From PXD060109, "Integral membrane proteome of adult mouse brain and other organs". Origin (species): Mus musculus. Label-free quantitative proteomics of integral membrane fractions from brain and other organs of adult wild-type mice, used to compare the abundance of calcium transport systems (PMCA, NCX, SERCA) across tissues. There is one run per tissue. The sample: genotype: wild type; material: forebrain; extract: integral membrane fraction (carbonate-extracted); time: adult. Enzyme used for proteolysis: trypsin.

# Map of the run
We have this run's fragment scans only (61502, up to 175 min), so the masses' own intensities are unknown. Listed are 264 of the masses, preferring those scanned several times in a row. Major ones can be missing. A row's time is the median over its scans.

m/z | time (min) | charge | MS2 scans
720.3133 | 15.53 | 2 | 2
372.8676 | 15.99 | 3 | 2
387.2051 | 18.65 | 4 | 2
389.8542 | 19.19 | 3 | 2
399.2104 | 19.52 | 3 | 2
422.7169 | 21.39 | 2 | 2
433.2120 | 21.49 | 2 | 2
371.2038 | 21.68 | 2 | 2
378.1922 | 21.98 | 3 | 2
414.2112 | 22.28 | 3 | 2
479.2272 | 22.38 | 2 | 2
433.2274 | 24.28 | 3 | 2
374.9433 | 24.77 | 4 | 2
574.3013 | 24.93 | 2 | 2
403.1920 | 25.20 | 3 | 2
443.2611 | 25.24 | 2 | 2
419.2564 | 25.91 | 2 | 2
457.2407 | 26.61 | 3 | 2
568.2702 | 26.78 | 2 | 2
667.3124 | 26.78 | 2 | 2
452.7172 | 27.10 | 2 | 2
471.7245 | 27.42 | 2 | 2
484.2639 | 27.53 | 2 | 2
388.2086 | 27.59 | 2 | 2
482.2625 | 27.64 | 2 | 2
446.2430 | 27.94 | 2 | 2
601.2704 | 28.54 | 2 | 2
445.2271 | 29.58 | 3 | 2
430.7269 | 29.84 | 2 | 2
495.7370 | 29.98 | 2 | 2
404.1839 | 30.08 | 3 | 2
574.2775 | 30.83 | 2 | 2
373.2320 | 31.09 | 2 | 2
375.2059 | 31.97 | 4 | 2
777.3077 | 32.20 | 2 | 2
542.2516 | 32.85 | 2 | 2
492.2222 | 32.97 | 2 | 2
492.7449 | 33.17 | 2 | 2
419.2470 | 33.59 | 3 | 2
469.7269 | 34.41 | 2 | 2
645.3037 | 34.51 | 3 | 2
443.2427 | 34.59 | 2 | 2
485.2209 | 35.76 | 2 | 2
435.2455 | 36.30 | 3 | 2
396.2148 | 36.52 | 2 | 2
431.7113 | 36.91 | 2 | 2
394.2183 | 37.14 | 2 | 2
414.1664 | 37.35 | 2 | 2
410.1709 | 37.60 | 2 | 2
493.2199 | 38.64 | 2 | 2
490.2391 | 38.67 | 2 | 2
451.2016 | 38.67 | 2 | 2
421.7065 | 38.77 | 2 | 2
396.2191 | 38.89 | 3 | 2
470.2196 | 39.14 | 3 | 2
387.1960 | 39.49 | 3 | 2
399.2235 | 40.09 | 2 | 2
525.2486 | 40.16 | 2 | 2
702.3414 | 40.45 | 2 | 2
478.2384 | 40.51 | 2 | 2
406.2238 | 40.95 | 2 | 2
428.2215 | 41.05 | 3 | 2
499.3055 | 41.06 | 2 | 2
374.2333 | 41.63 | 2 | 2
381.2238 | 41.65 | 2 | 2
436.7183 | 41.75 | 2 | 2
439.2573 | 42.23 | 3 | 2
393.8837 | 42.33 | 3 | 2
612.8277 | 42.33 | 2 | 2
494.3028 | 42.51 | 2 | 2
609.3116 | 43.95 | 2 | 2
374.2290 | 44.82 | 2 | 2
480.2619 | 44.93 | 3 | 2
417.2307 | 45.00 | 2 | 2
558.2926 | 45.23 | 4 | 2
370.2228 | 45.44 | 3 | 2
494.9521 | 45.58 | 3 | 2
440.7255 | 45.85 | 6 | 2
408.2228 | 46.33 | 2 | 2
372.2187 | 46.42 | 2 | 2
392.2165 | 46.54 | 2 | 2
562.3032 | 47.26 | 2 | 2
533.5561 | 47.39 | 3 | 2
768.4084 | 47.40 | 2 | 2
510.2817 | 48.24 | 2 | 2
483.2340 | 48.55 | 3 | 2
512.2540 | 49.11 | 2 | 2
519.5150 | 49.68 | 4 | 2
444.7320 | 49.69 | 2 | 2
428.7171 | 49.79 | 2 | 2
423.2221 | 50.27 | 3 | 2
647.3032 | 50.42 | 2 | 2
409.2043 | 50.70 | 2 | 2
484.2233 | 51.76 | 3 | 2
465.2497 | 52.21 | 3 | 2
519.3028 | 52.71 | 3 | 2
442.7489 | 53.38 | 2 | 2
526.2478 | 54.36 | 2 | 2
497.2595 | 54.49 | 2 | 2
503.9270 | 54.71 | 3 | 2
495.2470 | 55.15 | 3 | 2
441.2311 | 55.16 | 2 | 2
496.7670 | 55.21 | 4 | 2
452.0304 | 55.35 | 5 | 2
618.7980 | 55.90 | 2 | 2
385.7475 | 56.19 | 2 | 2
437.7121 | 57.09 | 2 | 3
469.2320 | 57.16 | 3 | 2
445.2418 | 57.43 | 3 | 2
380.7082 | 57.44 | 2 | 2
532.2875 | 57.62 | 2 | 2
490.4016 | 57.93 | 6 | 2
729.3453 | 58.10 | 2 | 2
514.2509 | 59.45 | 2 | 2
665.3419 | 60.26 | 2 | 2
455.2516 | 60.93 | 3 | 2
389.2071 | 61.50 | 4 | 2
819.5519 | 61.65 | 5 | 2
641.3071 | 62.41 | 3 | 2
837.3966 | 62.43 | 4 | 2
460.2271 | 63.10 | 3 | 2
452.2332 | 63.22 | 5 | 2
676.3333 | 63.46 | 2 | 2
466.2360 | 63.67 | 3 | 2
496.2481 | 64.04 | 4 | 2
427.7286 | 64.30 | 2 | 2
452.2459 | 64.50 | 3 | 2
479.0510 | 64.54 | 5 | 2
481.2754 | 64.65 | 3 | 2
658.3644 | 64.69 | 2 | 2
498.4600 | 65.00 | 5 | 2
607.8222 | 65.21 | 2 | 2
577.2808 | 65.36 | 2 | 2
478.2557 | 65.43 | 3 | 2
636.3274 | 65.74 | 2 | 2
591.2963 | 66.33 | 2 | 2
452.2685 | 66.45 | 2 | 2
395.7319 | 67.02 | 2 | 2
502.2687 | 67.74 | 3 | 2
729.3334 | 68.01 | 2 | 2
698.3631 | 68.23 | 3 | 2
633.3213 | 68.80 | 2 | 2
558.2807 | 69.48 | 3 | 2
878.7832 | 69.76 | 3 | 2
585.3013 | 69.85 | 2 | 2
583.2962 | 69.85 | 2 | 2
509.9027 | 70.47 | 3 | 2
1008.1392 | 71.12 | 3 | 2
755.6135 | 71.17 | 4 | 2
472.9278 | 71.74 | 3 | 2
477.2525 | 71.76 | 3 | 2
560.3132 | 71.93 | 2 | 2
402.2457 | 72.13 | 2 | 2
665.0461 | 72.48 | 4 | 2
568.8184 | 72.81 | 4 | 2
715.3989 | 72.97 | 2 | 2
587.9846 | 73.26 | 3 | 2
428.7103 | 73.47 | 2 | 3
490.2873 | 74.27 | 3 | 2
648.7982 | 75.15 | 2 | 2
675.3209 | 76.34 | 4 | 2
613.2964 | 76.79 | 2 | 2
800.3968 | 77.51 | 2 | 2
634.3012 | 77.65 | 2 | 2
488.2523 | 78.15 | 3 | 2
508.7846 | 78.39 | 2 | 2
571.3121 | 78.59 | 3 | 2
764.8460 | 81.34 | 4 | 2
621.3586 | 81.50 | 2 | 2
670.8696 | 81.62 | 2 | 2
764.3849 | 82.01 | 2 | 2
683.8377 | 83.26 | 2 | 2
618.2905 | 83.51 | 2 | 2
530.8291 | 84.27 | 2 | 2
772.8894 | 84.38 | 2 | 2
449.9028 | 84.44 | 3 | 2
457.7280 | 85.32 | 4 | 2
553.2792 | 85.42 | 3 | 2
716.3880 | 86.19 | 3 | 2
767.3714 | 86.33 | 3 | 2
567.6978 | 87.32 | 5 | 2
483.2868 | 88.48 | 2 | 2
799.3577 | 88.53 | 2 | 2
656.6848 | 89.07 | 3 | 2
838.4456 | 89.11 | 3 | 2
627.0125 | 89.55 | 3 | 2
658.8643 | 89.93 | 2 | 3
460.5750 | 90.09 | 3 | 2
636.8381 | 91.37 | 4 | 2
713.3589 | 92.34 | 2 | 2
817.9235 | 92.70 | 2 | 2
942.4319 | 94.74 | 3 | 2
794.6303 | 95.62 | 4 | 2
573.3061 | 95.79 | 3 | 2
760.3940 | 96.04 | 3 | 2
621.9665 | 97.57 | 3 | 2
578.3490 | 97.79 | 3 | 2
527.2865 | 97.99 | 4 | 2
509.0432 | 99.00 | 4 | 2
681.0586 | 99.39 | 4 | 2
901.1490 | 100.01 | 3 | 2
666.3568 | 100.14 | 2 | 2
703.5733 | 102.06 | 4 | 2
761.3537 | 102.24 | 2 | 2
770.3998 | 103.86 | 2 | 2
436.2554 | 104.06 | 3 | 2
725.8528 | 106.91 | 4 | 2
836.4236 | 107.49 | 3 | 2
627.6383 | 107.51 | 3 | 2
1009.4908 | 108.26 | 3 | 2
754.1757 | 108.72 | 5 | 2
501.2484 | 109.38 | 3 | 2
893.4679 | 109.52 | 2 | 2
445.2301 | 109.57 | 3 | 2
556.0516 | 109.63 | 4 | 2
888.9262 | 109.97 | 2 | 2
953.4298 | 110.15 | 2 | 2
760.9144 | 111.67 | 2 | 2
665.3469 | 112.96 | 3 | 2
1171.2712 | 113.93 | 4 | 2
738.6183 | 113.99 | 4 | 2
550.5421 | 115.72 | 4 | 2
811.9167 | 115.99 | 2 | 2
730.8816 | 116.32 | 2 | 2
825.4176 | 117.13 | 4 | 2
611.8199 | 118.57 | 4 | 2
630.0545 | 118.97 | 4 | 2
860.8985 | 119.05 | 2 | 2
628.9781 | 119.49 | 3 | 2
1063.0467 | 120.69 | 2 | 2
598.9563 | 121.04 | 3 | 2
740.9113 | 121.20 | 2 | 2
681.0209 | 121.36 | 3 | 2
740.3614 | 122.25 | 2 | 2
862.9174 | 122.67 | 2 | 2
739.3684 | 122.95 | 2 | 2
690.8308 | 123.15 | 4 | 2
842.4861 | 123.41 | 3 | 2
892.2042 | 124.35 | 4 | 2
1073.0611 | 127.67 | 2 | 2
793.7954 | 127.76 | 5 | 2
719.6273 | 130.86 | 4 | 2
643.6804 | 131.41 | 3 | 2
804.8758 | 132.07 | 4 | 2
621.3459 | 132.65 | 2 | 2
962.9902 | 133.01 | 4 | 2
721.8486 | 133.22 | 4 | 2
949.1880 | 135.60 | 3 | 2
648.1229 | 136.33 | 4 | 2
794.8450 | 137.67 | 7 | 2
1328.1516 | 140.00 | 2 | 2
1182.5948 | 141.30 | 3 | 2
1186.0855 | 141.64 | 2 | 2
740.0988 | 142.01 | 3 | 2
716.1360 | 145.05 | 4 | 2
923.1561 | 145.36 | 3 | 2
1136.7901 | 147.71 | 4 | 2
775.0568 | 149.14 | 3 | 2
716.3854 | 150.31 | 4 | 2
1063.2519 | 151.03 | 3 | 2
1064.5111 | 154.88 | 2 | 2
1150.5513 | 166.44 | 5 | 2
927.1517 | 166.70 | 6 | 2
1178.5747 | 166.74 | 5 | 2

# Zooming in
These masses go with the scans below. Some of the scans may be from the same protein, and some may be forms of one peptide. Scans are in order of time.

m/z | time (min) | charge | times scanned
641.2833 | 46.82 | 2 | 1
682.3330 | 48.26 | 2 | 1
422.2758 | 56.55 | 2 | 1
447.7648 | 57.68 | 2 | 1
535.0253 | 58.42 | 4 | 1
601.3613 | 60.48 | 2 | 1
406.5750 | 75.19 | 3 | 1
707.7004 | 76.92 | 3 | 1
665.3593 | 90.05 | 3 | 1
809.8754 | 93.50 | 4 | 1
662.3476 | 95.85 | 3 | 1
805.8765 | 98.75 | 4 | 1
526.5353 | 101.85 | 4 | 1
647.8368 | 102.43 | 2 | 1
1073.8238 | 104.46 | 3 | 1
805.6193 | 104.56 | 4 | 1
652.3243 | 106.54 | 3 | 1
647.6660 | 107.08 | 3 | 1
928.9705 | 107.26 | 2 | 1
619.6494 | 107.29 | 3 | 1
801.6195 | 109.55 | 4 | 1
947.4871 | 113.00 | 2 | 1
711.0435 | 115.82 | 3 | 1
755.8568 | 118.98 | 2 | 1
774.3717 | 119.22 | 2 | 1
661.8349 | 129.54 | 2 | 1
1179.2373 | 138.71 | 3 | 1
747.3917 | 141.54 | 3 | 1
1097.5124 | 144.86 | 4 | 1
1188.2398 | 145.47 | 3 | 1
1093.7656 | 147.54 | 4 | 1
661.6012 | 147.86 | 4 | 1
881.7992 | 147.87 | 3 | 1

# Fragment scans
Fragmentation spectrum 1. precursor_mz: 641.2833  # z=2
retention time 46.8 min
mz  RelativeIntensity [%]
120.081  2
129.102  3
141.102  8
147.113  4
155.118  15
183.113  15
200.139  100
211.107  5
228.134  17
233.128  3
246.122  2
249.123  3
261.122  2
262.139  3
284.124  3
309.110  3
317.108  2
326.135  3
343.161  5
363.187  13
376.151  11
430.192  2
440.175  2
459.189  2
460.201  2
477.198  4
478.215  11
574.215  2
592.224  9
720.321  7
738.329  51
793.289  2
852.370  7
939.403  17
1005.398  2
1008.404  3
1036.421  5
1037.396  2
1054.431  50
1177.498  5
Likeliest peptide: NIDSNPYDTDK
How sure: confident, 99%
Source protein: Vesicle-fusing ATPase (Nsf, P46460)
Fragment matches:
  147.113 y1+
  262.139 y2+
  363.187 y3+
  478.215 y4+
  738.329 y6+
  852.370 y7+
  939.403 y8+
  1054.431 y9+
  228.134 b2+
  343.161 b3+
  430.192 b4+
  129.102 y1-H2O+
  460.201 y4-H2O+
  720.321 y6-H2O+
  1036.421 y9-H2O+
  1037.396 y9-NH3+
  211.107 b2-NH3+
  326.135 b3-NH3+
  200.139 a2+
  233.128 int(PY-CO)
  261.122 int(PY)
  317.108 int(DSN)
  376.151 int(PYD)
  477.198 int(PYDT)
  592.224 int(PYDTD)

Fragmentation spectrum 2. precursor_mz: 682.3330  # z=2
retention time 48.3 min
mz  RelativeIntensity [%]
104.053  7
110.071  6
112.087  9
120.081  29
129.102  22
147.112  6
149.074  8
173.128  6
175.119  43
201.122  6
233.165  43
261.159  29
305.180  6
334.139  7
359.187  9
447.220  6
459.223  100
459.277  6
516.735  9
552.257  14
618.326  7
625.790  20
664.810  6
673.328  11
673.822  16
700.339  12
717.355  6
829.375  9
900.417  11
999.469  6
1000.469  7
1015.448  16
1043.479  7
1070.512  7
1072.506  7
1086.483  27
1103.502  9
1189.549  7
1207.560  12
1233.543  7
Likeliest peptide: LFADAEEEQRR
How sure: confident, 99%
Source protein: Vesicle-fusing ATPase (Nsf, P46460)
Fragment matches:
  175.119 y1+
  459.277 y3+
  717.355 y5+
  359.187 y5++
  459.223 y7++
  516.735 y8++
  1103.502 y9+
  552.257 y9++
  625.790 y10++
  261.159 b2+
  447.220 b4+
  1189.549 b10+
  700.339 y5-NH3+
  829.375 y6-NH3+
  900.417 y7-NH3+
  1086.483 y9-NH3+
  1233.543 y10-NH3+
  1015.448 b9-H2O+
  233.165 a2+
  673.328 precursor-H2O++
  673.822 precursor-NH3++
  334.139 int(FAD)
  112.087 imm. R-NH3
  120.081 imm. F

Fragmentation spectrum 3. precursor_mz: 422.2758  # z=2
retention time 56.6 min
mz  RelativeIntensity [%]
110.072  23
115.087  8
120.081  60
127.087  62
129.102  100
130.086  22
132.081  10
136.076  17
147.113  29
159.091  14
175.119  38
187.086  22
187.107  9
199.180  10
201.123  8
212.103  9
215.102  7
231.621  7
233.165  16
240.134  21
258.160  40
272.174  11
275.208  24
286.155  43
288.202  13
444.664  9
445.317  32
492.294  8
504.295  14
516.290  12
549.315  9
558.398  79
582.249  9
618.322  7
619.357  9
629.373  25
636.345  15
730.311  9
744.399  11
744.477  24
Likeliest peptide: VWIGIKK
How sure: confident, 99%
Source protein: Vesicle-fusing ATPase (Nsf, P46460)
Fragment matches:
  147.113 y1+
  275.208 y2+
  445.317 y4+
  558.398 y5+
  744.477 y6+
  286.155 b2+
  129.102 y1-H2O+
  130.086 y1-NH3+
  258.160 a2+
  159.091 imm. W

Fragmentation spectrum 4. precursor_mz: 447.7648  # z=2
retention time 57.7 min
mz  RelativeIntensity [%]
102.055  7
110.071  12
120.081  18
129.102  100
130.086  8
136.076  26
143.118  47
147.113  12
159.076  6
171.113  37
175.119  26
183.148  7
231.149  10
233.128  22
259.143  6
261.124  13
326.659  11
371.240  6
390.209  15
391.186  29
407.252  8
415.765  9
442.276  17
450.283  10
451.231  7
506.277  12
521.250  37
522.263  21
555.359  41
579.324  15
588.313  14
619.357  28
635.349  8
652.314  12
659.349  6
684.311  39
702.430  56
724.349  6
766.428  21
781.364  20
Likeliest peptide: KFLALM[Oxidation]R
How sure: confident, 99%
Source protein: Vesicle-fusing ATPase (Nsf, P46460)
Fragment matches:
  175.119 y1+
  506.277 y4+
  619.357 y5+
  766.428 y6+
  702.430 y6-CH4SO+
  259.143 b2-NH3+
  371.240 b3-H2O+
  442.276 b4-H2O+
  555.359 b5-H2O+
  415.765 precursor-CH4SO++
  120.081 imm. F

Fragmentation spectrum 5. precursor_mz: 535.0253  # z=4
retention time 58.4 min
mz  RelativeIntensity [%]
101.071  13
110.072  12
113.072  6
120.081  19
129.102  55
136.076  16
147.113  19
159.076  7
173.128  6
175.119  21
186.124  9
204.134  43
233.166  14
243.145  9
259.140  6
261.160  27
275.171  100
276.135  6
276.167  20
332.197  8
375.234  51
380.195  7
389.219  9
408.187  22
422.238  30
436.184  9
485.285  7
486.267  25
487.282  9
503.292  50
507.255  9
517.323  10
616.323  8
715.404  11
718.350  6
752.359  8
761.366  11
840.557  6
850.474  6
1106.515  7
Likeliest peptide: ASTKVEVDM[Oxidation]EKAESLQVTR
How sure: confident, 99%
Source protein: Vesicle-fusing ATPase (Nsf, P46460)
Fragment matches:
  175.119 y1+
  276.167 y2+
  375.234 y3+
  503.292 y4+
  159.076 b2+
  487.282 b5+
  616.323 b6+
  715.404 b7+
  1106.515 b10+
  761.366 b14++
  259.140 y2-NH3+
  485.285 y4-H2O+
  486.267 y4-NH3+
  243.145 y4-H2O++
  752.359 b14-H2O++
  101.071 imm. Q

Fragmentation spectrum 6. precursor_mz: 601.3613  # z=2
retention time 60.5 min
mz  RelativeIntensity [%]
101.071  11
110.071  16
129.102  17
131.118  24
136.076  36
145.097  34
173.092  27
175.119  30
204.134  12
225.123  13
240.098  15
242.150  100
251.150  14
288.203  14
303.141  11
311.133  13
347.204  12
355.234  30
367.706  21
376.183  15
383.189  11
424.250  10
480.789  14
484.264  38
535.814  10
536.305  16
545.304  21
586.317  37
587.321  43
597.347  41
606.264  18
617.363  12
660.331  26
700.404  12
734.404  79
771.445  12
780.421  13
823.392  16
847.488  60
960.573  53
Likeliest peptide: LQILHIHTAR
How sure: confident, 99%
Source protein: Vesicle-fusing ATPase (Nsf, P46460)
Fragment matches:
  175.119 y1+
  347.204 y3+
  484.264 y4+
  597.347 y5+
  734.404 y6+
  367.706 y6++
  847.488 y7+
  424.250 y7++
  960.573 y8+
  480.789 y8++
  242.150 b2+
  355.234 b3+
  535.814 y9-H2O++
  536.305 y9-NH3++
  225.123 b2-NH3+
  145.097 int(TA-CO)
  173.092 int(TA)
  251.150 int(LH)
  101.071 imm. Q
  110.071 imm. H

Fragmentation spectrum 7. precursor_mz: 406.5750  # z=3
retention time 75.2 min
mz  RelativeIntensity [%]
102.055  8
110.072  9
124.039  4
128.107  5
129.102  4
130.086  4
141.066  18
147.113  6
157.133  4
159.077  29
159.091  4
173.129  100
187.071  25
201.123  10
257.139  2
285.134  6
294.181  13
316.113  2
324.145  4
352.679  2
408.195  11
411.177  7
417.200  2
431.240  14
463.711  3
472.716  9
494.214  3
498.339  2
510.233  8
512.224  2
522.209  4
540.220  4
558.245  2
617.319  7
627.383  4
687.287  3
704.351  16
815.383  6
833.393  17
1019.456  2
Likeliest peptide: LQILH[Oxidation]IHTAR
How sure: doubtful, 15%
Could also be: LQILHIH[Oxidation]TAR (doubtful, 15%); TLGEIPTLVFK (doubtful, 10%)
Source protein: Vesicle-fusing ATPase (Nsf, P46460), if the peptide is right
Fragment matches under the best match:
  110.072 imm. H

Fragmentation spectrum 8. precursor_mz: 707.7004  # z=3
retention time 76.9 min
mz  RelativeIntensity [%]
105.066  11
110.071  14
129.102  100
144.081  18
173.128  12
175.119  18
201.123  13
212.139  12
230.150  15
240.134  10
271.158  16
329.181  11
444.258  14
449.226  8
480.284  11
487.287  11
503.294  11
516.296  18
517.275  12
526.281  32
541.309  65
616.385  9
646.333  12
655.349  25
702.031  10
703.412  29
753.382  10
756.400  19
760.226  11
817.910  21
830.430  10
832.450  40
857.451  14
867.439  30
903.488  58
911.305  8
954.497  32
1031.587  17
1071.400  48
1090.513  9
Against scan 5, the neutral mass is about 15.99 Da lighter. The peaks in common include that scan's b5+, y1+ and y4+. Moved by the same mass: scan 5's b10+ to 1090.513.
Likeliest peptide: ASTKVEVDMEKAESLQVTR
How sure: confident, 99%
Source protein: Vesicle-fusing ATPase (Nsf, P46460)
Fragment matches:
  175.119 y1+
  503.294 y4+
  616.385 y5+
  703.412 y6+
  832.450 y7+
  903.488 y8+
  1031.587 y9+
  516.296 y9++
  646.333 y11++
  753.382 y13++
  817.910 y14++
  867.439 y15++
  487.287 b5+
  830.430 b8+
  1090.513 b10+
  702.031 precursor-NH3+++
  329.181 int(EKA)

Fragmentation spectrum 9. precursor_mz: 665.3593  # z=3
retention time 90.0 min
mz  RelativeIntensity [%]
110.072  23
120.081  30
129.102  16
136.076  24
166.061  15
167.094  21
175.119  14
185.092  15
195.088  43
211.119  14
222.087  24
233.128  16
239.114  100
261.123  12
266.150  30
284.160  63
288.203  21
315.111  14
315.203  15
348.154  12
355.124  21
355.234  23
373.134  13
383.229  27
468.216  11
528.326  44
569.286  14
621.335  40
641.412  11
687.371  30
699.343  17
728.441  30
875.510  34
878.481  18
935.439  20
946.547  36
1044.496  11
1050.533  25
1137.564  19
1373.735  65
Likeliest peptide: THPSVVPGC[Carbamidomethyl]IAFSLPQRK
How sure: fairly confident, 90%
Source protein: Vesicle-fusing ATPase (Nsf, P46460)
Fragment matches:
  528.326 y4+
  641.412 y5+
  728.441 y6+
  875.510 y7+
  946.547 y8+
  1373.735 y12+
  687.371 y12++
  878.481 y16++
  239.114 b2+
  621.335 b6+
  935.439 b9+
  129.102 y1-H2O+
  211.119 a2+
  185.092 int(PS)
  266.150 int(PSV-H2O)
  284.160 int(PSV)
  315.111 int(PGC[Carbamidomethyl])
  383.229 int(PSVV)
  110.072 imm. H
  120.081 imm. F

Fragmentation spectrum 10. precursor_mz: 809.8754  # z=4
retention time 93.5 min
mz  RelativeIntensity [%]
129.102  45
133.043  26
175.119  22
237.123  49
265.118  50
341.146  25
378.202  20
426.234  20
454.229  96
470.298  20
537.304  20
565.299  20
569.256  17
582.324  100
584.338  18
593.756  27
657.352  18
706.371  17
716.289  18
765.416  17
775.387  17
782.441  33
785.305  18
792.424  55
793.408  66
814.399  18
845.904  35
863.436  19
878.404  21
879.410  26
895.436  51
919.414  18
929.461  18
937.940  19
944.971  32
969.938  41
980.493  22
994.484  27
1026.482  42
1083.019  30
Likeliest peptide: C[Carbamidomethyl]PTDELSLSNC[Carbamidomethyl]AVVNEKDFQSGQHVM[Oxidation]VR
How sure: fairly confident, 90%
Source protein: Vesicle-fusing ATPase (Nsf, P46460)
Fragment matches:
  175.119 y1+
  657.352 y5+
  929.461 y8+
  845.904 y14++
  895.436 y15++
  944.971 y16++
  980.493 y17++
  716.289 b6+
  863.436 y15-CH4SO++
  785.305 b7-H2O+
  133.043 a1+

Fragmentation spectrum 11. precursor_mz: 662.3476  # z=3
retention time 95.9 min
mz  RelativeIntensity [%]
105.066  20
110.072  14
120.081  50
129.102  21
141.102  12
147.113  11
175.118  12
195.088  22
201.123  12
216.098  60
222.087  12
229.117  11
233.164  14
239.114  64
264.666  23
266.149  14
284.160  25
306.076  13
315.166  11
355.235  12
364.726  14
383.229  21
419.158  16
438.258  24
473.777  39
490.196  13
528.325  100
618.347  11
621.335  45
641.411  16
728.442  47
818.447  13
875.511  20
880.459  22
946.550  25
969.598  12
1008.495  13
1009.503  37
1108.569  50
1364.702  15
Likeliest peptide: THPSVVPGC[Trioxidation]IAFSLPQRK
How sure: doubtful, 35%
Source protein: Vesicle-fusing ATPase (Nsf, P46460), if the peptide is right
Fragment matches:
  147.113 y1+
  528.325 y4+
  264.666 y4++
  641.411 y5+
  728.442 y6+
  364.726 y6++
  875.511 y7+
  438.258 y7++
  946.550 y8+
  473.777 y8++
  1364.702 y12+
  239.114 b2+
  621.335 b6+
  129.102 y1-H2O+
  201.123 int(SL)
  266.149 int(PSV-H2O)
  284.160 int(PSV)
  306.076 int(PGC[Trioxidation])
  383.229 int(PSVV)
  419.158 int(PGC[Trioxidation]I)
  490.196 int(PGC[Trioxidation]IA)
  110.072 imm. H
  120.081 imm. F

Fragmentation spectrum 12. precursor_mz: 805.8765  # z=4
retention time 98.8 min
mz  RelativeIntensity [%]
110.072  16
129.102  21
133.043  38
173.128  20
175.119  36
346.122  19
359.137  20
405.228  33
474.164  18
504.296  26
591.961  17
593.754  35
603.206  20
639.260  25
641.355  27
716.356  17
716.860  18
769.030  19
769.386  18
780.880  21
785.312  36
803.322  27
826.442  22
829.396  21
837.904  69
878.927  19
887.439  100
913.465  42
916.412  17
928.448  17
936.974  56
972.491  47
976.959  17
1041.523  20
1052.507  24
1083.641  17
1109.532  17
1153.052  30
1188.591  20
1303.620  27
Against scan 10, this peptide measures about 16.00 Da lighter. Shared peaks include scan 10's y1+. Moved by the same mass, divided by the ion's charge: scan 10's y5+ to 641.355, y8+ to 913.465, y14++ to 837.904, y15++ to 887.439, y16++ to 936.974.
Likeliest peptide: C[Carbamidomethyl]PTDELSLSNC[Carbamidomethyl]AVVNEKDFQSGQHVMVR
How sure: confident, 98%
Source protein: Vesicle-fusing ATPase (Nsf, P46460)
Fragment matches:
  175.119 y1+
  405.228 y3+
  504.296 y4+
  641.355 y5+
  826.442 y7+
  913.465 y8+
  1041.523 y9+
  1188.591 y10+
  1303.620 y11+
  716.356 y12++
  780.880 y13++
  837.904 y14++
  887.439 y15++
  591.961 y15+++
  936.974 y16++
  972.491 y17++
  1052.507 y18++
  1109.532 y19++
  1153.052 y20++
  769.030 y20+++
  359.137 b3+
  474.164 b4+
  603.206 b5+
  803.322 b7+
  916.412 b8+
  829.396 y14-NH3++
  878.927 y15-NH3++
  785.312 b7-H2O+
  133.043 a1+
  346.122 int(TDE)
  110.072 imm. H
  716.860 y12++ M+1

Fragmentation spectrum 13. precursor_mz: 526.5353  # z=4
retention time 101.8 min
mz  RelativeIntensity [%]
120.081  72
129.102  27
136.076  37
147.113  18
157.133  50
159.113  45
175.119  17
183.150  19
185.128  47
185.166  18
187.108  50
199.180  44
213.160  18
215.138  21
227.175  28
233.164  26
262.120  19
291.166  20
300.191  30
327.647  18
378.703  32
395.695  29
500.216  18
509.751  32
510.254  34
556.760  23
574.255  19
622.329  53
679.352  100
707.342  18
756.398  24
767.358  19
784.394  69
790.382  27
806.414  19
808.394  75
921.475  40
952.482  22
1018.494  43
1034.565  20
Likeliest peptide: NSDRTPLVSVLLEGPPHSGK
How sure: fairly confident, 90%
Source protein: Vesicle-fusing ATPase (Nsf, P46460)
Fragment matches:
  147.113 y1+
  291.166 y3+
  622.329 y6+
  679.352 y7+
  808.394 y8+
  921.475 y9+
  1034.565 y10+
  574.255 b5+
  784.394 b7+
  129.102 y1-H2O+
  187.108 y2-NH3+
  790.382 y8-H2O+
  395.695 y8-H2O++
  327.647 b6-NH3++
  952.482 b9-H2O+
  756.398 a7+
  185.166 int(LV-CO)
  199.180 int(LL-CO)
  213.160 int(LV)
  227.175 int(LL)
  300.191 int(LVS)

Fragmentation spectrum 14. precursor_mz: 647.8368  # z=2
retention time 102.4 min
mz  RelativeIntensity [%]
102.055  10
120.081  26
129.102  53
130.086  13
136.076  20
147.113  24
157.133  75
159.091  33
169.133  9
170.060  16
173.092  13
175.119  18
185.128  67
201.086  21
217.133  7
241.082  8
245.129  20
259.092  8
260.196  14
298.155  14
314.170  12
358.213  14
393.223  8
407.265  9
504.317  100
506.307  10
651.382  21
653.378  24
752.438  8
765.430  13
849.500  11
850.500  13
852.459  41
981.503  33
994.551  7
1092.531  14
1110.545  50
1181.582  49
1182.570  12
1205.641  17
Likeliest peptide: IAEESNFPFIK
How sure: confident, 99%
Source protein: Vesicle-fusing ATPase (Nsf, P46460)
Fragment matches:
  147.113 y1+
  260.196 y2+
  407.265 y3+
  504.317 y4+
  651.382 y5+
  765.430 y6+
  852.459 y7+
  981.503 y8+
  1110.545 y9+
  1181.582 y10+
  185.128 b2+
  314.170 b3+
  129.102 y1-H2O+
  130.086 y1-NH3+
  1092.531 y9-H2O+
  157.133 a2+
  173.092 int(AE-CO)
  201.086 int(AE)
  217.133 int(FP-CO)
  241.082 int(EE-H2O)
  245.129 int(FP)
  259.092 int(EE)
  358.213 int(PFI)
  102.055 imm. E
  120.081 imm. F
Likely co-fragmented peptide: WKYEKPDGSPVFIAFR (3+, m/z 647.34): y1+ 175.119, y3+ 393.223, y4+ 506.307, y5+ 653.378, y7+ 849.500

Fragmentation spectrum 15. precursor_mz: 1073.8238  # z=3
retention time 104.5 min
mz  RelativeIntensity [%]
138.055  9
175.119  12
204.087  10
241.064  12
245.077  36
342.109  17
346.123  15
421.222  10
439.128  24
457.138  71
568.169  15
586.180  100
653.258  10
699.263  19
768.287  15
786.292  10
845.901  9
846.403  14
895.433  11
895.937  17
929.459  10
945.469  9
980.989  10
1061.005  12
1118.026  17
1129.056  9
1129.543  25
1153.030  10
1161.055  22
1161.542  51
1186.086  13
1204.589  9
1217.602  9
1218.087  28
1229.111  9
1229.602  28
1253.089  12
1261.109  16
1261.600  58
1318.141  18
Likeliest peptide: C[Pyro-carbamidomethyl]PTDELSLSNC[Carbamidomethyl]AVVNEKDFQSGQHVM[Oxidation]VR
How sure: tentative, 40%
Source protein: Vesicle-fusing ATPase (Nsf, P46460), if the peptide is right
Fragment matches:
  175.119 y1+
  421.222 y3+
  929.459 y8+
  1204.589 y10+
  845.901 y14++
  895.433 y15++
  1261.109 y22++
  241.064 b2+
  342.109 b3+
  457.138 b4+
  586.180 b5+
  699.263 b6+
  786.292 b7+
  439.128 b4-H2O+
  568.169 b5-H2O+
  768.287 b7-H2O+
  245.077 int(DE)
  346.123 int(TDE)
  846.403 y14++ M+1
  895.937 y15++ M+1

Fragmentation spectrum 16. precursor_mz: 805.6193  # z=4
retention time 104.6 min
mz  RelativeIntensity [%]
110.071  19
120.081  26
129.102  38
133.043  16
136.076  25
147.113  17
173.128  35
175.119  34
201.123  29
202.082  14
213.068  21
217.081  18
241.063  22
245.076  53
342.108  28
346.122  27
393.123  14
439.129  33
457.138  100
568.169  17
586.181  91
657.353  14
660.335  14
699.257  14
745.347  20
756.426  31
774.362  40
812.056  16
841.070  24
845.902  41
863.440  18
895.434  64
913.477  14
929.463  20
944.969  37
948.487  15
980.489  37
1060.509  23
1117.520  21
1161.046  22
Compared with scan 10, this peptide measures about 17.02 Da lighter. The peaks in common include scan 10's y1+, y5+, y8+, y14++, y15++, y16++ and y17++. Moved by the same mass: scan 10's b6+ to 699.257.
Likeliest peptide: C[Pyro-carbamidomethyl]PTDELSLSNC[Carbamidomethyl]AVVNEKDFQSGQHVM[Oxidation]VR
How sure: leaning, 65%
Could also be: C[Pyro-carbamidomethyl]PTDELSLSNC[Carbamidomethyl]AVVNEKDFQSGQH[Oxidation]VMVR (doubtful, 5%)
Source protein: Vesicle-fusing ATPase (Nsf, P46460), if the peptide is right
Fragment matches under the best match:
  175.119 y1+
  657.353 y5+
  929.463 y8+
  845.902 y14++
  895.434 y15++
  944.969 y16++
  980.489 y17++
  1060.509 y18++
  1117.520 y19++
  745.347 y19+++
  1161.046 y20++
  774.362 y20+++
  812.056 y21+++
  841.070 y22+++
  241.063 b2+
  342.108 b3+
  457.138 b4+
  586.181 b5+
  699.257 b6+
  863.440 y15-CH4SO++
  948.487 y17-CH4SO++
  439.129 b4-H2O+
  568.169 b5-H2O+
  213.068 a2+
  173.128 int(LS-CO)
  201.123 int(LS)
  202.082 int(SN)
  217.081 int(TD)
  245.076 int(DE)
  346.122 int(TDE)
  110.071 imm. H
  120.081 imm. F
  133.043 imm. C(cam)

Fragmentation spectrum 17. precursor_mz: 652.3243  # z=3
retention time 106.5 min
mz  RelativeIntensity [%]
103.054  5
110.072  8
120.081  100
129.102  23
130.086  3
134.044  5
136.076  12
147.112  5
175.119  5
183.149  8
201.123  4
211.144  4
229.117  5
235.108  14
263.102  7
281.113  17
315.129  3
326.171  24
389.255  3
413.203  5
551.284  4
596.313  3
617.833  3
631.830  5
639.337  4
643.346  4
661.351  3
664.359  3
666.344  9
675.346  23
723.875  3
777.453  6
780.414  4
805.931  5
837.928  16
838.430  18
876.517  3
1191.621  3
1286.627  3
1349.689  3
Likeliest peptide: KFLALM[Oxidation]REEGASPLDFD
How sure: confident, 99%
Source protein: Vesicle-fusing ATPase (Nsf, P46460)
Fragment matches:
  134.044 y1+
  281.113 y2+
  389.255 b3+
  876.517 b7+
  1191.621 b10+
  596.313 b10++
  631.830 b11++
  1349.689 b12+
  675.346 b12++
  723.875 b13++
  780.414 b14++
  837.928 b15++
  263.102 y2-H2O+
  666.344 b12-H2O++
  183.149 int(PL-CO)
  201.123 int(LD-CO)
  211.144 int(PL)
  229.117 int(LD)
  326.171 int(PLD)
  413.203 int(SPLD)
  120.081 imm. F
  838.430 b15++ M+1

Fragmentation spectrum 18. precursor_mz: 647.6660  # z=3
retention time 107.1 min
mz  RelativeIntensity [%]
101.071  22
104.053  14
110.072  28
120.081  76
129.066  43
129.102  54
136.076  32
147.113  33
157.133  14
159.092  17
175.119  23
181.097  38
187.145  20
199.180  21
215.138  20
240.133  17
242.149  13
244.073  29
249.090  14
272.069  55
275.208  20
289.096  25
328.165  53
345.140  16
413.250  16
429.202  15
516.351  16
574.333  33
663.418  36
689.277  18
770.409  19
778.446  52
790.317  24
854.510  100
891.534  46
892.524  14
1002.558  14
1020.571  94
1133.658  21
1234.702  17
Likeliest peptide: QC[Carbamidomethyl]IGTM[Oxidation]TIEIDFLQKK
How sure: confident, 99%
Source protein: Vesicle-fusing ATPase (Nsf, P46460)
Fragment matches:
  147.113 y1+
  275.208 y2+
  516.351 y4+
  663.418 y5+
  778.446 y6+
  891.534 y7+
  1020.571 y8+
  1133.658 y9+
  1234.702 y10+
  770.409 y13++
  289.096 b2+
  129.102 y1-H2O+
  1002.558 y8-H2O+
  272.069 b2-NH3+
  689.277 b6-H2O+
  790.317 b7-H2O+
  101.071 a1+
  187.145 int(TI-CO)
  215.138 int(TI)
  242.149 int(LQ)
  249.090 int(TM[Oxidation])
  104.053 imm. M
  120.081 imm. F

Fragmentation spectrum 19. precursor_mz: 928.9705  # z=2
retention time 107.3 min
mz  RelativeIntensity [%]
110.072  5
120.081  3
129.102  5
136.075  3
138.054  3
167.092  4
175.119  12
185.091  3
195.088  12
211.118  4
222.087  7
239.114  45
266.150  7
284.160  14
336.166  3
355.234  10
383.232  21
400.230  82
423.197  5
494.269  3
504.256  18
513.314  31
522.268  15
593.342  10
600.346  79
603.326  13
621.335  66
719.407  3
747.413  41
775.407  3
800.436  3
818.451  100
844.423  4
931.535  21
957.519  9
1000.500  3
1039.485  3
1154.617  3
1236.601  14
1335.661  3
Relative to scan 9, the neutral mass is about 137.13 Da lighter. The peaks in common include that scan's b2+ and b6+. Shifted by that mass: that scan's y12+ to 1236.601 (y11+ here).
Likeliest peptide: THPSVVPGC[Trioxidation]IAFSLPQR
How sure: fairly confident, 90%
Source protein: Vesicle-fusing ATPase (Nsf, P46460)
Fragment matches:
  175.119 y1+
  400.230 y3+
  513.314 y4+
  600.346 y5+
  747.413 y6+
  818.451 y7+
  931.535 y8+
  1236.601 y11+
  1335.661 y12+
  239.114 b2+
  336.166 b3+
  423.197 b4+
  522.268 b5+
  621.335 b6+
  775.407 b8+
  1039.485 b10+
  800.436 y7-H2O+
  504.256 b5-H2O+
  603.326 b6-H2O+
  211.118 a2+
  494.269 a5+
  593.342 a6+
  185.091 int(PS)
  266.150 int(PSV-H2O)
  284.160 int(PSV)
  110.072 imm. H
  120.081 imm. F

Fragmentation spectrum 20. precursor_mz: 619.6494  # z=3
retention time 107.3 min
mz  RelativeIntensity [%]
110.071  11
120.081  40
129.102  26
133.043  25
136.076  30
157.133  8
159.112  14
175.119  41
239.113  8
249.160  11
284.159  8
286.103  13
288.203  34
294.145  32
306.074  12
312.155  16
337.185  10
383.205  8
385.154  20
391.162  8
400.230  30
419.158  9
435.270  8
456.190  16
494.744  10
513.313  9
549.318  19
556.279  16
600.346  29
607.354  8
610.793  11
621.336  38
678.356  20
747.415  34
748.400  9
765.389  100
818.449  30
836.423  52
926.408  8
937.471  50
Same neutral mass as scan 19, in a different charge state and at about the same time. The peaks in common include scan 19's b2+, b6+, y1+, y3+, y4+, y5+, y6+ and y7+.
Likeliest peptide: THPSVVPGC[Trioxidation]IAFSLPQR
How sure: fairly confident, 85%
Source protein: Vesicle-fusing ATPase (Nsf, P46460)
Fragment matches:
  175.119 y1+
  400.230 y3+
  513.313 y4+
  600.346 y5+
  747.415 y6+
  818.449 y7+
  239.113 b2+
  621.336 b6+
  926.408 b9+
  383.205 y3-NH3+
  284.159 int(PSV)
  306.074 int(PGC[Trioxidation])
  419.158 int(PGC[Trioxidation]I)
  110.071 imm. H
  120.081 imm. F

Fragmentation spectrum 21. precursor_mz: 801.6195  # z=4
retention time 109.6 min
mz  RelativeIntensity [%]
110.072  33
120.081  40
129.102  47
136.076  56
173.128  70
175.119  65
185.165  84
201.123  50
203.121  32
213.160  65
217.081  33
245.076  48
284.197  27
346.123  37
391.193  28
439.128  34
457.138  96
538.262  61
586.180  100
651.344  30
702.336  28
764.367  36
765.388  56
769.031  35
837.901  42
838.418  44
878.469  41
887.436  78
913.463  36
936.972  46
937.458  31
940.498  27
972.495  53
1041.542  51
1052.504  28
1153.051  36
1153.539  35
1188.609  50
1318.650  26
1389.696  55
Likeliest peptide: C[Pyro-carbamidomethyl]PTDELSLSNC[Carbamidomethyl]AVVNEKDFQSGQHVMVR
How sure: doubtful, 35%
Source protein: Vesicle-fusing ATPase (Nsf, P46460), if the peptide is right
Fragment matches:
  175.119 y1+
  203.121 y3++
  913.463 y8+
  1041.542 y9+
  1188.609 y10+
  837.901 y14++
  887.436 y15++
  936.972 y16++
  972.495 y17++
  1052.504 y18++
  1153.051 y20++
  769.031 y20+++
  457.138 b4+
  586.180 b5+
  439.128 b4-H2O+
  173.128 int(LS-CO)
  201.123 int(LS)
  217.081 int(TD)
  245.076 int(DE)
  346.123 int(TDE)
  110.072 imm. H
  120.081 imm. F

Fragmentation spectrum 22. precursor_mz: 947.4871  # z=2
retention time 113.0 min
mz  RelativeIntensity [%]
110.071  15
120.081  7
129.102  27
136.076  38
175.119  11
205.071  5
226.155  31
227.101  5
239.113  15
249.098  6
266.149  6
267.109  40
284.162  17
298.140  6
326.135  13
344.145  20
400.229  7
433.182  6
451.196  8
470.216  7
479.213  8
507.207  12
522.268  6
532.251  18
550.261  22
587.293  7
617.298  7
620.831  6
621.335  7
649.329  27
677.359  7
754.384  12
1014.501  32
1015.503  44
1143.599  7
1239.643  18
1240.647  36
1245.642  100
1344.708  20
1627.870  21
Likeliest peptide: [Formyl]-THPSVVPGC[Carbamidomethyl]IAFSLPQR
How sure: doubtful, 25%
Could also be: T[Formyl]HPSVVPGC[Carbamidomethyl]IAFSLPQR (doubtful, 15%)
Source protein: Vesicle-fusing ATPase (Nsf, P46460), if the peptide is right
Fragment matches under the best match:
  175.119 y1+
  400.229 y3+
  1245.642 y11+
  1344.708 y12+
  1627.870 y15+
  267.109 b2+
  451.196 b4+
  550.261 b5+
  649.329 b6+
  249.098 b2-H2O+
  433.182 b4-H2O+
  532.251 b5-H2O+
  239.113 a2+
  522.268 a5+
  621.335 a6+
  266.149 int(PSV-H2O)
  284.162 int(PSV)
  110.071 imm. H
  120.081 imm. F

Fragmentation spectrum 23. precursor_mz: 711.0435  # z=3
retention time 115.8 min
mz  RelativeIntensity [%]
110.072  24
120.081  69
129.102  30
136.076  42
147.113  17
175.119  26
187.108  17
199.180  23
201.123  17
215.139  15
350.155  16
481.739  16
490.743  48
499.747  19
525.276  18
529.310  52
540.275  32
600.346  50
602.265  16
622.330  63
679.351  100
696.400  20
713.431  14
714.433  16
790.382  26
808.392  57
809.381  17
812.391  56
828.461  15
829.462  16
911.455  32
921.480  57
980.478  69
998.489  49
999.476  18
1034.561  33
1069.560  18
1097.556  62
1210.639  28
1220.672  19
Against scan 13, this peptide measures about 28.00 Da heavier. Shared peaks include that scan's y1+, y6+, y7+, y8+, y9+ and y10+. Moved by the same mass: scan 13's b7+ to 812.391.
Likeliest peptide: [Formyl]-NSDRTPLVSVLLEGPPHSGK
How sure: tentative, 50%
Could also be: NS[Formyl]DRTPLVSVLLEGPPHSGK (doubtful, 20%); NSDRT[Formyl]PLVSVLLEGPPHSGK (doubtful, 10%)
Source protein: Vesicle-fusing ATPase (Nsf, P46460), if the peptide is right
Fragment matches under the best match:
  147.113 y1+
  525.276 y5+
  622.330 y6+
  679.351 y7+
  808.392 y8+
  921.480 y9+
  1034.561 y10+
  350.155 b6++
  812.391 b7+
  911.455 b8+
  998.489 b9+
  499.747 b9++
  1097.556 b10+
  1210.639 b11+
  129.102 y1-H2O+
  187.108 y2-NH3+
  790.382 y8-H2O+
  980.478 b9-H2O+
  490.743 b9-H2O++
  540.275 b10-H2O++
  1069.560 a10+
  110.072 imm. H

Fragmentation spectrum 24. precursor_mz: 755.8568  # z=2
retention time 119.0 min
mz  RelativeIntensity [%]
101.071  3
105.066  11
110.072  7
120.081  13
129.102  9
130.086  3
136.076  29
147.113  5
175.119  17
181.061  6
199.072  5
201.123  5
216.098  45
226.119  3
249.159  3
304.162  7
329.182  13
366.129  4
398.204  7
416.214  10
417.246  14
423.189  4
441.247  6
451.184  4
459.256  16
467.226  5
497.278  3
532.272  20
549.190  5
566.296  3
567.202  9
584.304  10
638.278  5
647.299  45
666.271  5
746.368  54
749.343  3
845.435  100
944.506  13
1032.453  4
Likeliest peptide: SQLSC[Trioxidation]VVVDDIER
How sure: fairly confident, 90%
Source protein: Vesicle-fusing ATPase (Nsf, P46460)
Fragment matches:
  175.119 y1+
  304.162 y2+
  417.246 y3+
  532.272 y4+
  647.299 y5+
  746.368 y6+
  845.435 y7+
  944.506 y8+
  216.098 b2+
  329.182 b3+
  416.214 b4+
  666.271 b6+
  199.072 b2-NH3+
  398.204 b4-H2O+
  638.278 a6+
  201.123 int(LS)
  451.184 int(LSC[Trioxidation]V)
  101.071 imm. Q

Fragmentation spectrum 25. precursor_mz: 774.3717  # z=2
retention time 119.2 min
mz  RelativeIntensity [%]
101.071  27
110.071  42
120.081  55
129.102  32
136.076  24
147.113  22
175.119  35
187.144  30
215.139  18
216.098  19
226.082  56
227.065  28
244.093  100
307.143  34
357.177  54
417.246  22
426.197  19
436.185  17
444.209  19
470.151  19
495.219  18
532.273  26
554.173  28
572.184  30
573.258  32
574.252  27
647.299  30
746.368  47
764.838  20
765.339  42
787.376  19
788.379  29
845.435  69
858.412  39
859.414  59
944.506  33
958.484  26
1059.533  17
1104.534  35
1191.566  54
Against scan 24, this peptide measures about 37.03 Da heavier. Shared peaks include that scan's y1+, y3+, y4+, y5+, y6+, y7+ and y8+.
Likeliest peptide: [Formyl]-SQLSC[Carbamidomethyl]VVVDDIER
How sure: leaning, 80%
Could also be: S[Formyl]QLSC[Carbamidomethyl]VVVDDIER (doubtful, 5%)
Source protein: Vesicle-fusing ATPase (Nsf, P46460)
Fragment matches under the best match:
  175.119 y1+
  417.246 y3+
  532.273 y4+
  647.299 y5+
  746.368 y6+
  845.435 y7+
  944.506 y8+
  1104.534 y9+
  1191.566 y10+
  244.093 b2+
  357.177 b3+
  444.209 b4+
  226.082 b2-H2O+
  227.065 b2-NH3+
  426.197 b4-H2O+
  216.098 a2+
  101.071 imm. Q

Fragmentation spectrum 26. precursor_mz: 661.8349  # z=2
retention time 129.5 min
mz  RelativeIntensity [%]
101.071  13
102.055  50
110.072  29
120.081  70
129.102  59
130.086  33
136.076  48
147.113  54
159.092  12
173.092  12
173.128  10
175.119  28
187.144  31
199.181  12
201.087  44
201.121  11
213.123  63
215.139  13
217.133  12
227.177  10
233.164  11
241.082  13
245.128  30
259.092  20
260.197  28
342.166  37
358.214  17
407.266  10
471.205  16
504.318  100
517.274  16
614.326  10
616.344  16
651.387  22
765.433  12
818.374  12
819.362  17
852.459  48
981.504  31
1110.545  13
Compared with scan 14, the neutral mass is about 28.00 Da heavier. Recurring here: scan 14's y2+, y3+, y4+, y5+, y6+, y7+, y8+ and y9+. Shifted by that mass: scan 14's b2+ to 213.123, b3+ to 342.166.
Likeliest peptide: [Formyl]-IAEESNFPFIK
How sure: fairly confident, 90%
Source protein: Vesicle-fusing ATPase (Nsf, P46460)
Fragment matches:
  147.113 y1+
  260.197 y2+
  407.266 y3+
  504.318 y4+
  651.387 y5+
  765.433 y6+
  852.459 y7+
  981.504 y8+
  1110.545 y9+
  213.123 b2+
  342.166 b3+
  471.205 b4+
  129.102 y1-H2O+
  130.086 y1-NH3+
  173.092 int(AE-CO)
  201.087 int(AE)
  217.133 int(FP-CO)
  241.082 int(EE-H2O)
  245.128 int(FP)
  259.092 int(EE)
  358.214 int(PFI)
  102.055 imm. E
  120.081 imm. F

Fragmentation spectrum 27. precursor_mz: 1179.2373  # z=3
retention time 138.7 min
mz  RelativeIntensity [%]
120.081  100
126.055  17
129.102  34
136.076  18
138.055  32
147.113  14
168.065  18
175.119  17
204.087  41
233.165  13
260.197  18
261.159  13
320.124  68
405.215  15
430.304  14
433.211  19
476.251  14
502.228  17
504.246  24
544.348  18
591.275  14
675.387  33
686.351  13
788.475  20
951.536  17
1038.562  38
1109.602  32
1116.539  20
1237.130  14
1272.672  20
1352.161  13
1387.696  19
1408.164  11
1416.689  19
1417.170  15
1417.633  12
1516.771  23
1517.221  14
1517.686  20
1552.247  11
Likeliest peptide: GDFLASLEN[Deamidated]DIKPAFGTNQEDYASYIMNGIIK
How sure: fairly confident, 95%
Source protein: Vesicle-fusing ATPase (Nsf, P46460)
Fragment matches:
  147.113 y1+
  260.197 y2+
  430.304 y4+
  544.348 y5+
  675.387 y6+
  788.475 y7+
  951.536 y8+
  1038.562 y9+
  1109.602 y10+
  1272.672 y11+
  1387.696 y12+
  1116.539 y20++
  1237.130 y22++
  1352.161 y24++
  1416.689 y25++
  1552.247 y28++
  320.124 b3+
  433.211 b4+
  504.246 b5+
  591.275 b6+
  129.102 y1-H2O+
  1408.164 y25-NH3++
  686.351 b7-H2O+
  405.215 a4+
  476.251 a5+
  233.165 int(FL-CO)
  261.159 int(FL)
  120.081 imm. F
  136.076 imm. Y

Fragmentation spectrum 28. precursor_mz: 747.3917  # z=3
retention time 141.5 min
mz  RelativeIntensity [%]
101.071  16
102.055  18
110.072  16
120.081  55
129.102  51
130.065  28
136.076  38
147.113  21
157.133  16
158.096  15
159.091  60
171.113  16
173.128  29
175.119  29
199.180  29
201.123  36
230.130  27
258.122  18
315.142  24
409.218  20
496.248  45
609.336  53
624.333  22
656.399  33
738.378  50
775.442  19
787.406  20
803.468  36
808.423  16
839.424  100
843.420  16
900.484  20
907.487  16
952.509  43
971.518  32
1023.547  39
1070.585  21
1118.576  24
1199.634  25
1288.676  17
Likeliest peptide: not identified

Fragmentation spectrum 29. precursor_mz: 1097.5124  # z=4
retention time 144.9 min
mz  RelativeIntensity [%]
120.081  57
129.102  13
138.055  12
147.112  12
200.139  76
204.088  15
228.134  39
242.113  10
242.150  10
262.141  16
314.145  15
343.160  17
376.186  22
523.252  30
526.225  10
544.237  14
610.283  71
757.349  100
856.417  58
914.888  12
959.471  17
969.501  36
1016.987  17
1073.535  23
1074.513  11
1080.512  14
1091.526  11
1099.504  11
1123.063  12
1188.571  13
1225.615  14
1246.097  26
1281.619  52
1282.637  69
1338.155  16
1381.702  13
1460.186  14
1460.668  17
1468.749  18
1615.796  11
Compared with scan 1, this peptide measures about 3105.47 Da heavier. Recurring here: that scan's b2+, b3+, y1+ and y2+.
Likeliest peptide: NIDSNPYDTDKM[Oxidation]AAEFIQQFNNQAFSVGQQLVFSFNDK
How sure: fairly confident, 90%
Source protein: Vesicle-fusing ATPase (Nsf, P46460)
Fragment matches:
  147.112 y1+
  262.141 y2+
  376.186 y3+
  523.252 y4+
  610.283 y5+
  757.349 y6+
  856.417 y7+
  969.501 y8+
  1225.615 y10+
  1282.637 y11+
  1381.702 y12+
  1468.749 y13+
  1615.796 y14+
  228.134 b2+
  343.160 b3+
  544.237 b5+
  914.888 b16++
  1099.504 b19++
  129.102 y1-H2O+
  526.225 b5-H2O+
  200.139 a2+
  242.150 int(IQ)
  314.145 int(NQA)
  120.081 imm. F

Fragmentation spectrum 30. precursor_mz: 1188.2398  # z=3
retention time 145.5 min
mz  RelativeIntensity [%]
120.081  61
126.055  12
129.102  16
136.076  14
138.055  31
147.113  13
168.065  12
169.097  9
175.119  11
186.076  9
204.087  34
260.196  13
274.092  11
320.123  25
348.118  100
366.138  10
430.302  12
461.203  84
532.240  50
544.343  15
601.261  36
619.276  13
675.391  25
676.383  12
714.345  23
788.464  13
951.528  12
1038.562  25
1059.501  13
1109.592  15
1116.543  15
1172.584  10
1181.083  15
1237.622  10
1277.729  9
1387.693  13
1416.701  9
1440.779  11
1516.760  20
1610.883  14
Against scan 27, the neutral mass is about 27.01 Da heavier. Recurring here: that scan's y5+, y6+, y7+, y8+, y9+, y10+, y12+ and y20++.
Likeliest peptide: [Formyl]-GDFLASLENDIKPAFGTNQEDYASYIMNGIIK
How sure: fairly confident, 90%
Source protein: Vesicle-fusing ATPase (Nsf, P46460)
Fragment matches:
  147.113 y1+
  260.196 y2+
  430.302 y4+
  544.343 y5+
  675.391 y6+
  788.464 y7+
  951.528 y8+
  1038.562 y9+
  1109.592 y10+
  1387.693 y12+
  1516.760 y13+
  1116.543 y20++
  348.118 b3+
  461.203 b4+
  532.240 b5+
  619.276 b6+
  129.102 y1-H2O+
  1059.501 y19-NH3++
  601.261 b6-H2O+
  714.345 b7-H2O+
  320.123 a3+
  169.097 int(PA)
  120.081 imm. F
  136.076 imm. Y

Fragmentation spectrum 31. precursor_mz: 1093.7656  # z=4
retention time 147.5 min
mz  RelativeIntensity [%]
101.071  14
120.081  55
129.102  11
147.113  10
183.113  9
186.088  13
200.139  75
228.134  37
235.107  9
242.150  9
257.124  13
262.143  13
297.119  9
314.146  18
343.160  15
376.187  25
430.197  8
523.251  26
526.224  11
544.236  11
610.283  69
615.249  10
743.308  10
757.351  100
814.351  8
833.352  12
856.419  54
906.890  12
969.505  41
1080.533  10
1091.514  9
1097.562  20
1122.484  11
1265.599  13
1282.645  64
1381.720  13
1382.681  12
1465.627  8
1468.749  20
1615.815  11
Likeliest peptide: NIDSNPYDTDKMAAEFIQQFNNQAFSVGQQLVFSFNDK selected as M+1
How sure: fairly confident, 95%
Source protein: Vesicle-fusing ATPase (Nsf, P46460)
Fragment matches:
  147.113 y1+
  376.187 y3+
  523.251 y4+
  610.283 y5+
  757.351 y6+
  856.419 y7+
  969.505 y8+
  1097.562 y9+
  1282.645 y11+
  1381.720 y12+
  1468.749 y13+
  1615.815 y14+
  228.134 b2+
  343.160 b3+
  430.197 b4+
  544.236 b5+
  1465.627 b13+
  833.352 b15++
  906.890 b16++
  129.102 y1-H2O+
  1080.533 y9-NH3+
  526.224 b5-H2O+
  200.139 a2+
  186.088 int(GQ)
  235.107 int(FS)
  242.150 int(IQ)
  257.124 int(QQ)
  314.146 int(NQA)
  101.071 imm. Q
  120.081 imm. F

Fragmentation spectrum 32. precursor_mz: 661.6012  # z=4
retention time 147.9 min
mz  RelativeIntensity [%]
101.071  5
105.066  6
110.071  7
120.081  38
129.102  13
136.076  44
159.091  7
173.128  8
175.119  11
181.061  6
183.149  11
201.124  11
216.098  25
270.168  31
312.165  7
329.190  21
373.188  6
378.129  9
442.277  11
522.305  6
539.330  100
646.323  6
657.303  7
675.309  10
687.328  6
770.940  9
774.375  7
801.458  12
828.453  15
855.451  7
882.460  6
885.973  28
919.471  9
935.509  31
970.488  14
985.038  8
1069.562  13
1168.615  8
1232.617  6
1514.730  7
Likeliest peptide: SQLSC[Carbamidomethyl]VVVDDIERLLDYVPIGPR
How sure: confident, 99%
Source protein: Vesicle-fusing ATPase (Nsf, P46460)
Fragment matches:
  175.119 y1+
  329.190 y3+
  442.277 y4+
  539.330 y5+
  270.168 y5++
  801.458 y7+
  770.940 y13++
  828.453 y14++
  885.973 y15++
  935.509 y16++
  985.038 y17++
  216.098 b2+
  675.309 b6+
  774.375 b7+
  312.165 y3-NH3+
  522.305 y5-NH3+
  657.303 b6-H2O+
  855.451 b8-H2O+
  173.128 int(LS-CO)
  201.124 int(LS)
  101.071 imm. Q
  136.076 imm. Y

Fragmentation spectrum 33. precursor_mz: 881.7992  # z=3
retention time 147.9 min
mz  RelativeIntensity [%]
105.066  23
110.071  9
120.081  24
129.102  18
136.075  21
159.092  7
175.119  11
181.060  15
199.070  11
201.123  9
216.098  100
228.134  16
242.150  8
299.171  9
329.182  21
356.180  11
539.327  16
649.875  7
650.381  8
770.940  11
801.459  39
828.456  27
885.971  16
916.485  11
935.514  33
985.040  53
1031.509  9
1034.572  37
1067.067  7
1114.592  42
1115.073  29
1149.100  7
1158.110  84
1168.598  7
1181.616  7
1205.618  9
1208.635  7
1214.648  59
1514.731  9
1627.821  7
The same neutral mass as scan 32, at another charge and at about the same time. Shared peaks include scan 32's y1+, y5+, y7+, y13++, y14++, y15++, y16++ and y17++.
Likeliest peptide: SQLSC[Carbamidomethyl]VVVDDIERLLDYVPIGPR
How sure: confident, 99%
Source protein: Vesicle-fusing ATPase (Nsf, P46460)
Fragment matches:
  175.119 y1+
  539.327 y5+
  801.459 y7+
  916.485 y8+
  649.875 y11++
  770.940 y13++
  828.456 y14++
  885.971 y15++
  935.514 y16++
  985.040 y17++
  1034.572 y18++
  1114.592 y19++
  1214.648 y21++
  216.098 b2+
  329.182 b3+
  1158.110 b20++
  199.070 b2-NH3+
  1149.100 b20-H2O++
  201.123 int(LS)
  242.150 int(QL)
  136.075 imm. Y
  650.381 y11++ M+1

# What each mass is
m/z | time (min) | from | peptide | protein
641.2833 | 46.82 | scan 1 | NIDSNPYDTDK | Nsf
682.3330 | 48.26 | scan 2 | LFADAEEEQRR | Nsf
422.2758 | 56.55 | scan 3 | VWIGIKK | Nsf
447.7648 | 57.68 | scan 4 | KFLALM[Oxidation]R | Nsf
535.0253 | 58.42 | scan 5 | ASTKVEVDM[Oxidation]EKAESLQVTR | Nsf
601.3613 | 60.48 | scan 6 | LQILHIHTAR | Nsf
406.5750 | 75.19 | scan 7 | LQILH[Oxidation]IHTAR (only a guess) | Nsf, if the peptide is right
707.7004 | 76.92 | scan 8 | ASTKVEVDMEKAESLQVTR | Nsf
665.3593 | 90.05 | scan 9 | THPSVVPGC[Carbamidomethyl]IAFSLPQRK | Nsf
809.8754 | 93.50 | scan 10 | C[Carbamidomethyl]PTDELSLSNC[Carbamidomethyl]AVVNEKDFQSGQHVM[Oxidation]VR | Nsf
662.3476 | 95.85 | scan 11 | THPSVVPGC[Trioxidation]IAFSLPQRK (only a guess) | Nsf, if the peptide is right
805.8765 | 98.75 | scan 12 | C[Carbamidomethyl]PTDELSLSNC[Carbamidomethyl]AVVNEKDFQSGQHVMVR | Nsf
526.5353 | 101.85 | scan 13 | NSDRTPLVSVLLEGPPHSGK | Nsf
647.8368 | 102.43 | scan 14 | IAEESNFPFIK | Nsf
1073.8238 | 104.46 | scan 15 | C[Pyro-carbamidomethyl]PTDELSLSNC[Carbamidomethyl]AVVNEKDFQSGQHVM[Oxidation]VR (only a guess) | Nsf, if the peptide is right
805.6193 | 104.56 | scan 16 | C[Pyro-carbamidomethyl]PTDELSLSNC[Carbamidomethyl]AVVNEKDFQSGQHVM[Oxidation]VR (uncertain) | Nsf, if the peptide is right
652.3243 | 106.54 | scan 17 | KFLALM[Oxidation]REEGASPLDFD | Nsf
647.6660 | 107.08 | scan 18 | QC[Carbamidomethyl]IGTM[Oxidation]TIEIDFLQKK | Nsf
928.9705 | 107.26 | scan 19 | THPSVVPGC[Trioxidation]IAFSLPQR | Nsf
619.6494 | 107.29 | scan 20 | THPSVVPGC[Trioxidation]IAFSLPQR | Nsf
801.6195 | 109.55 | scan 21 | C[Pyro-carbamidomethyl]PTDELSLSNC[Carbamidomethyl]AVVNEKDFQSGQHVMVR (only a guess) | Nsf, if the peptide is right
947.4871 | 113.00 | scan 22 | [Formyl]-THPSVVPGC[Carbamidomethyl]IAFSLPQR (only a guess) | Nsf, if the peptide is right
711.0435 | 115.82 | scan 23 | [Formyl]-NSDRTPLVSVLLEGPPHSGK (uncertain) | Nsf, if the peptide is right
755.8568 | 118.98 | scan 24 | SQLSC[Trioxidation]VVVDDIER | Nsf
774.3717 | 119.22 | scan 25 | [Formyl]-SQLSC[Carbamidomethyl]VVVDDIER (site uncertain) | Nsf
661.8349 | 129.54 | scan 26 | [Formyl]-IAEESNFPFIK | Nsf
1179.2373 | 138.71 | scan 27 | GDFLASLEN[Deamidated]DIKPAFGTNQEDYASYIMNGIIK | Nsf
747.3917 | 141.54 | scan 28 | no label | -
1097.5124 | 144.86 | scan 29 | NIDSNPYDTDKM[Oxidation]AAEFIQQFNNQAFSVGQQLVFSFNDK | Nsf
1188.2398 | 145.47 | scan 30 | [Formyl]-GDFLASLENDIKPAFGTNQEDYASYIMNGIIK | Nsf
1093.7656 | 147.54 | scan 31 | NIDSNPYDTDKMAAEFIQQFNNQAFSVGQQLVFSFNDK selected as M+1 | Nsf
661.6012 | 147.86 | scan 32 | SQLSC[Carbamidomethyl]VVVDDIERLLDYVPIGPR | Nsf
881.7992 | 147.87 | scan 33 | SQLSC[Carbamidomethyl]VVVDDIERLLDYVPIGPR | Nsf

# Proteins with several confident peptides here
- Scans 1, 2, 3, 4, 5, 6, 8, 9, 10, 12, 13, 14, 17, 18, 19, 20, 24, 25, 26, 27, 29, 30, 31, 32 and 33: 17 peptides of Vesicle-fusing ATPase (Nsf, P46460). These scans cover residues 11-38, 51-68, 90-143, 305-315, 404-413, 459-509, 530-549, 556-566, 595-617, 703-709 and 728-744 of its 744 residues. Scans 7, 11, 15, 16, 21, 22 and 23 may belong here too.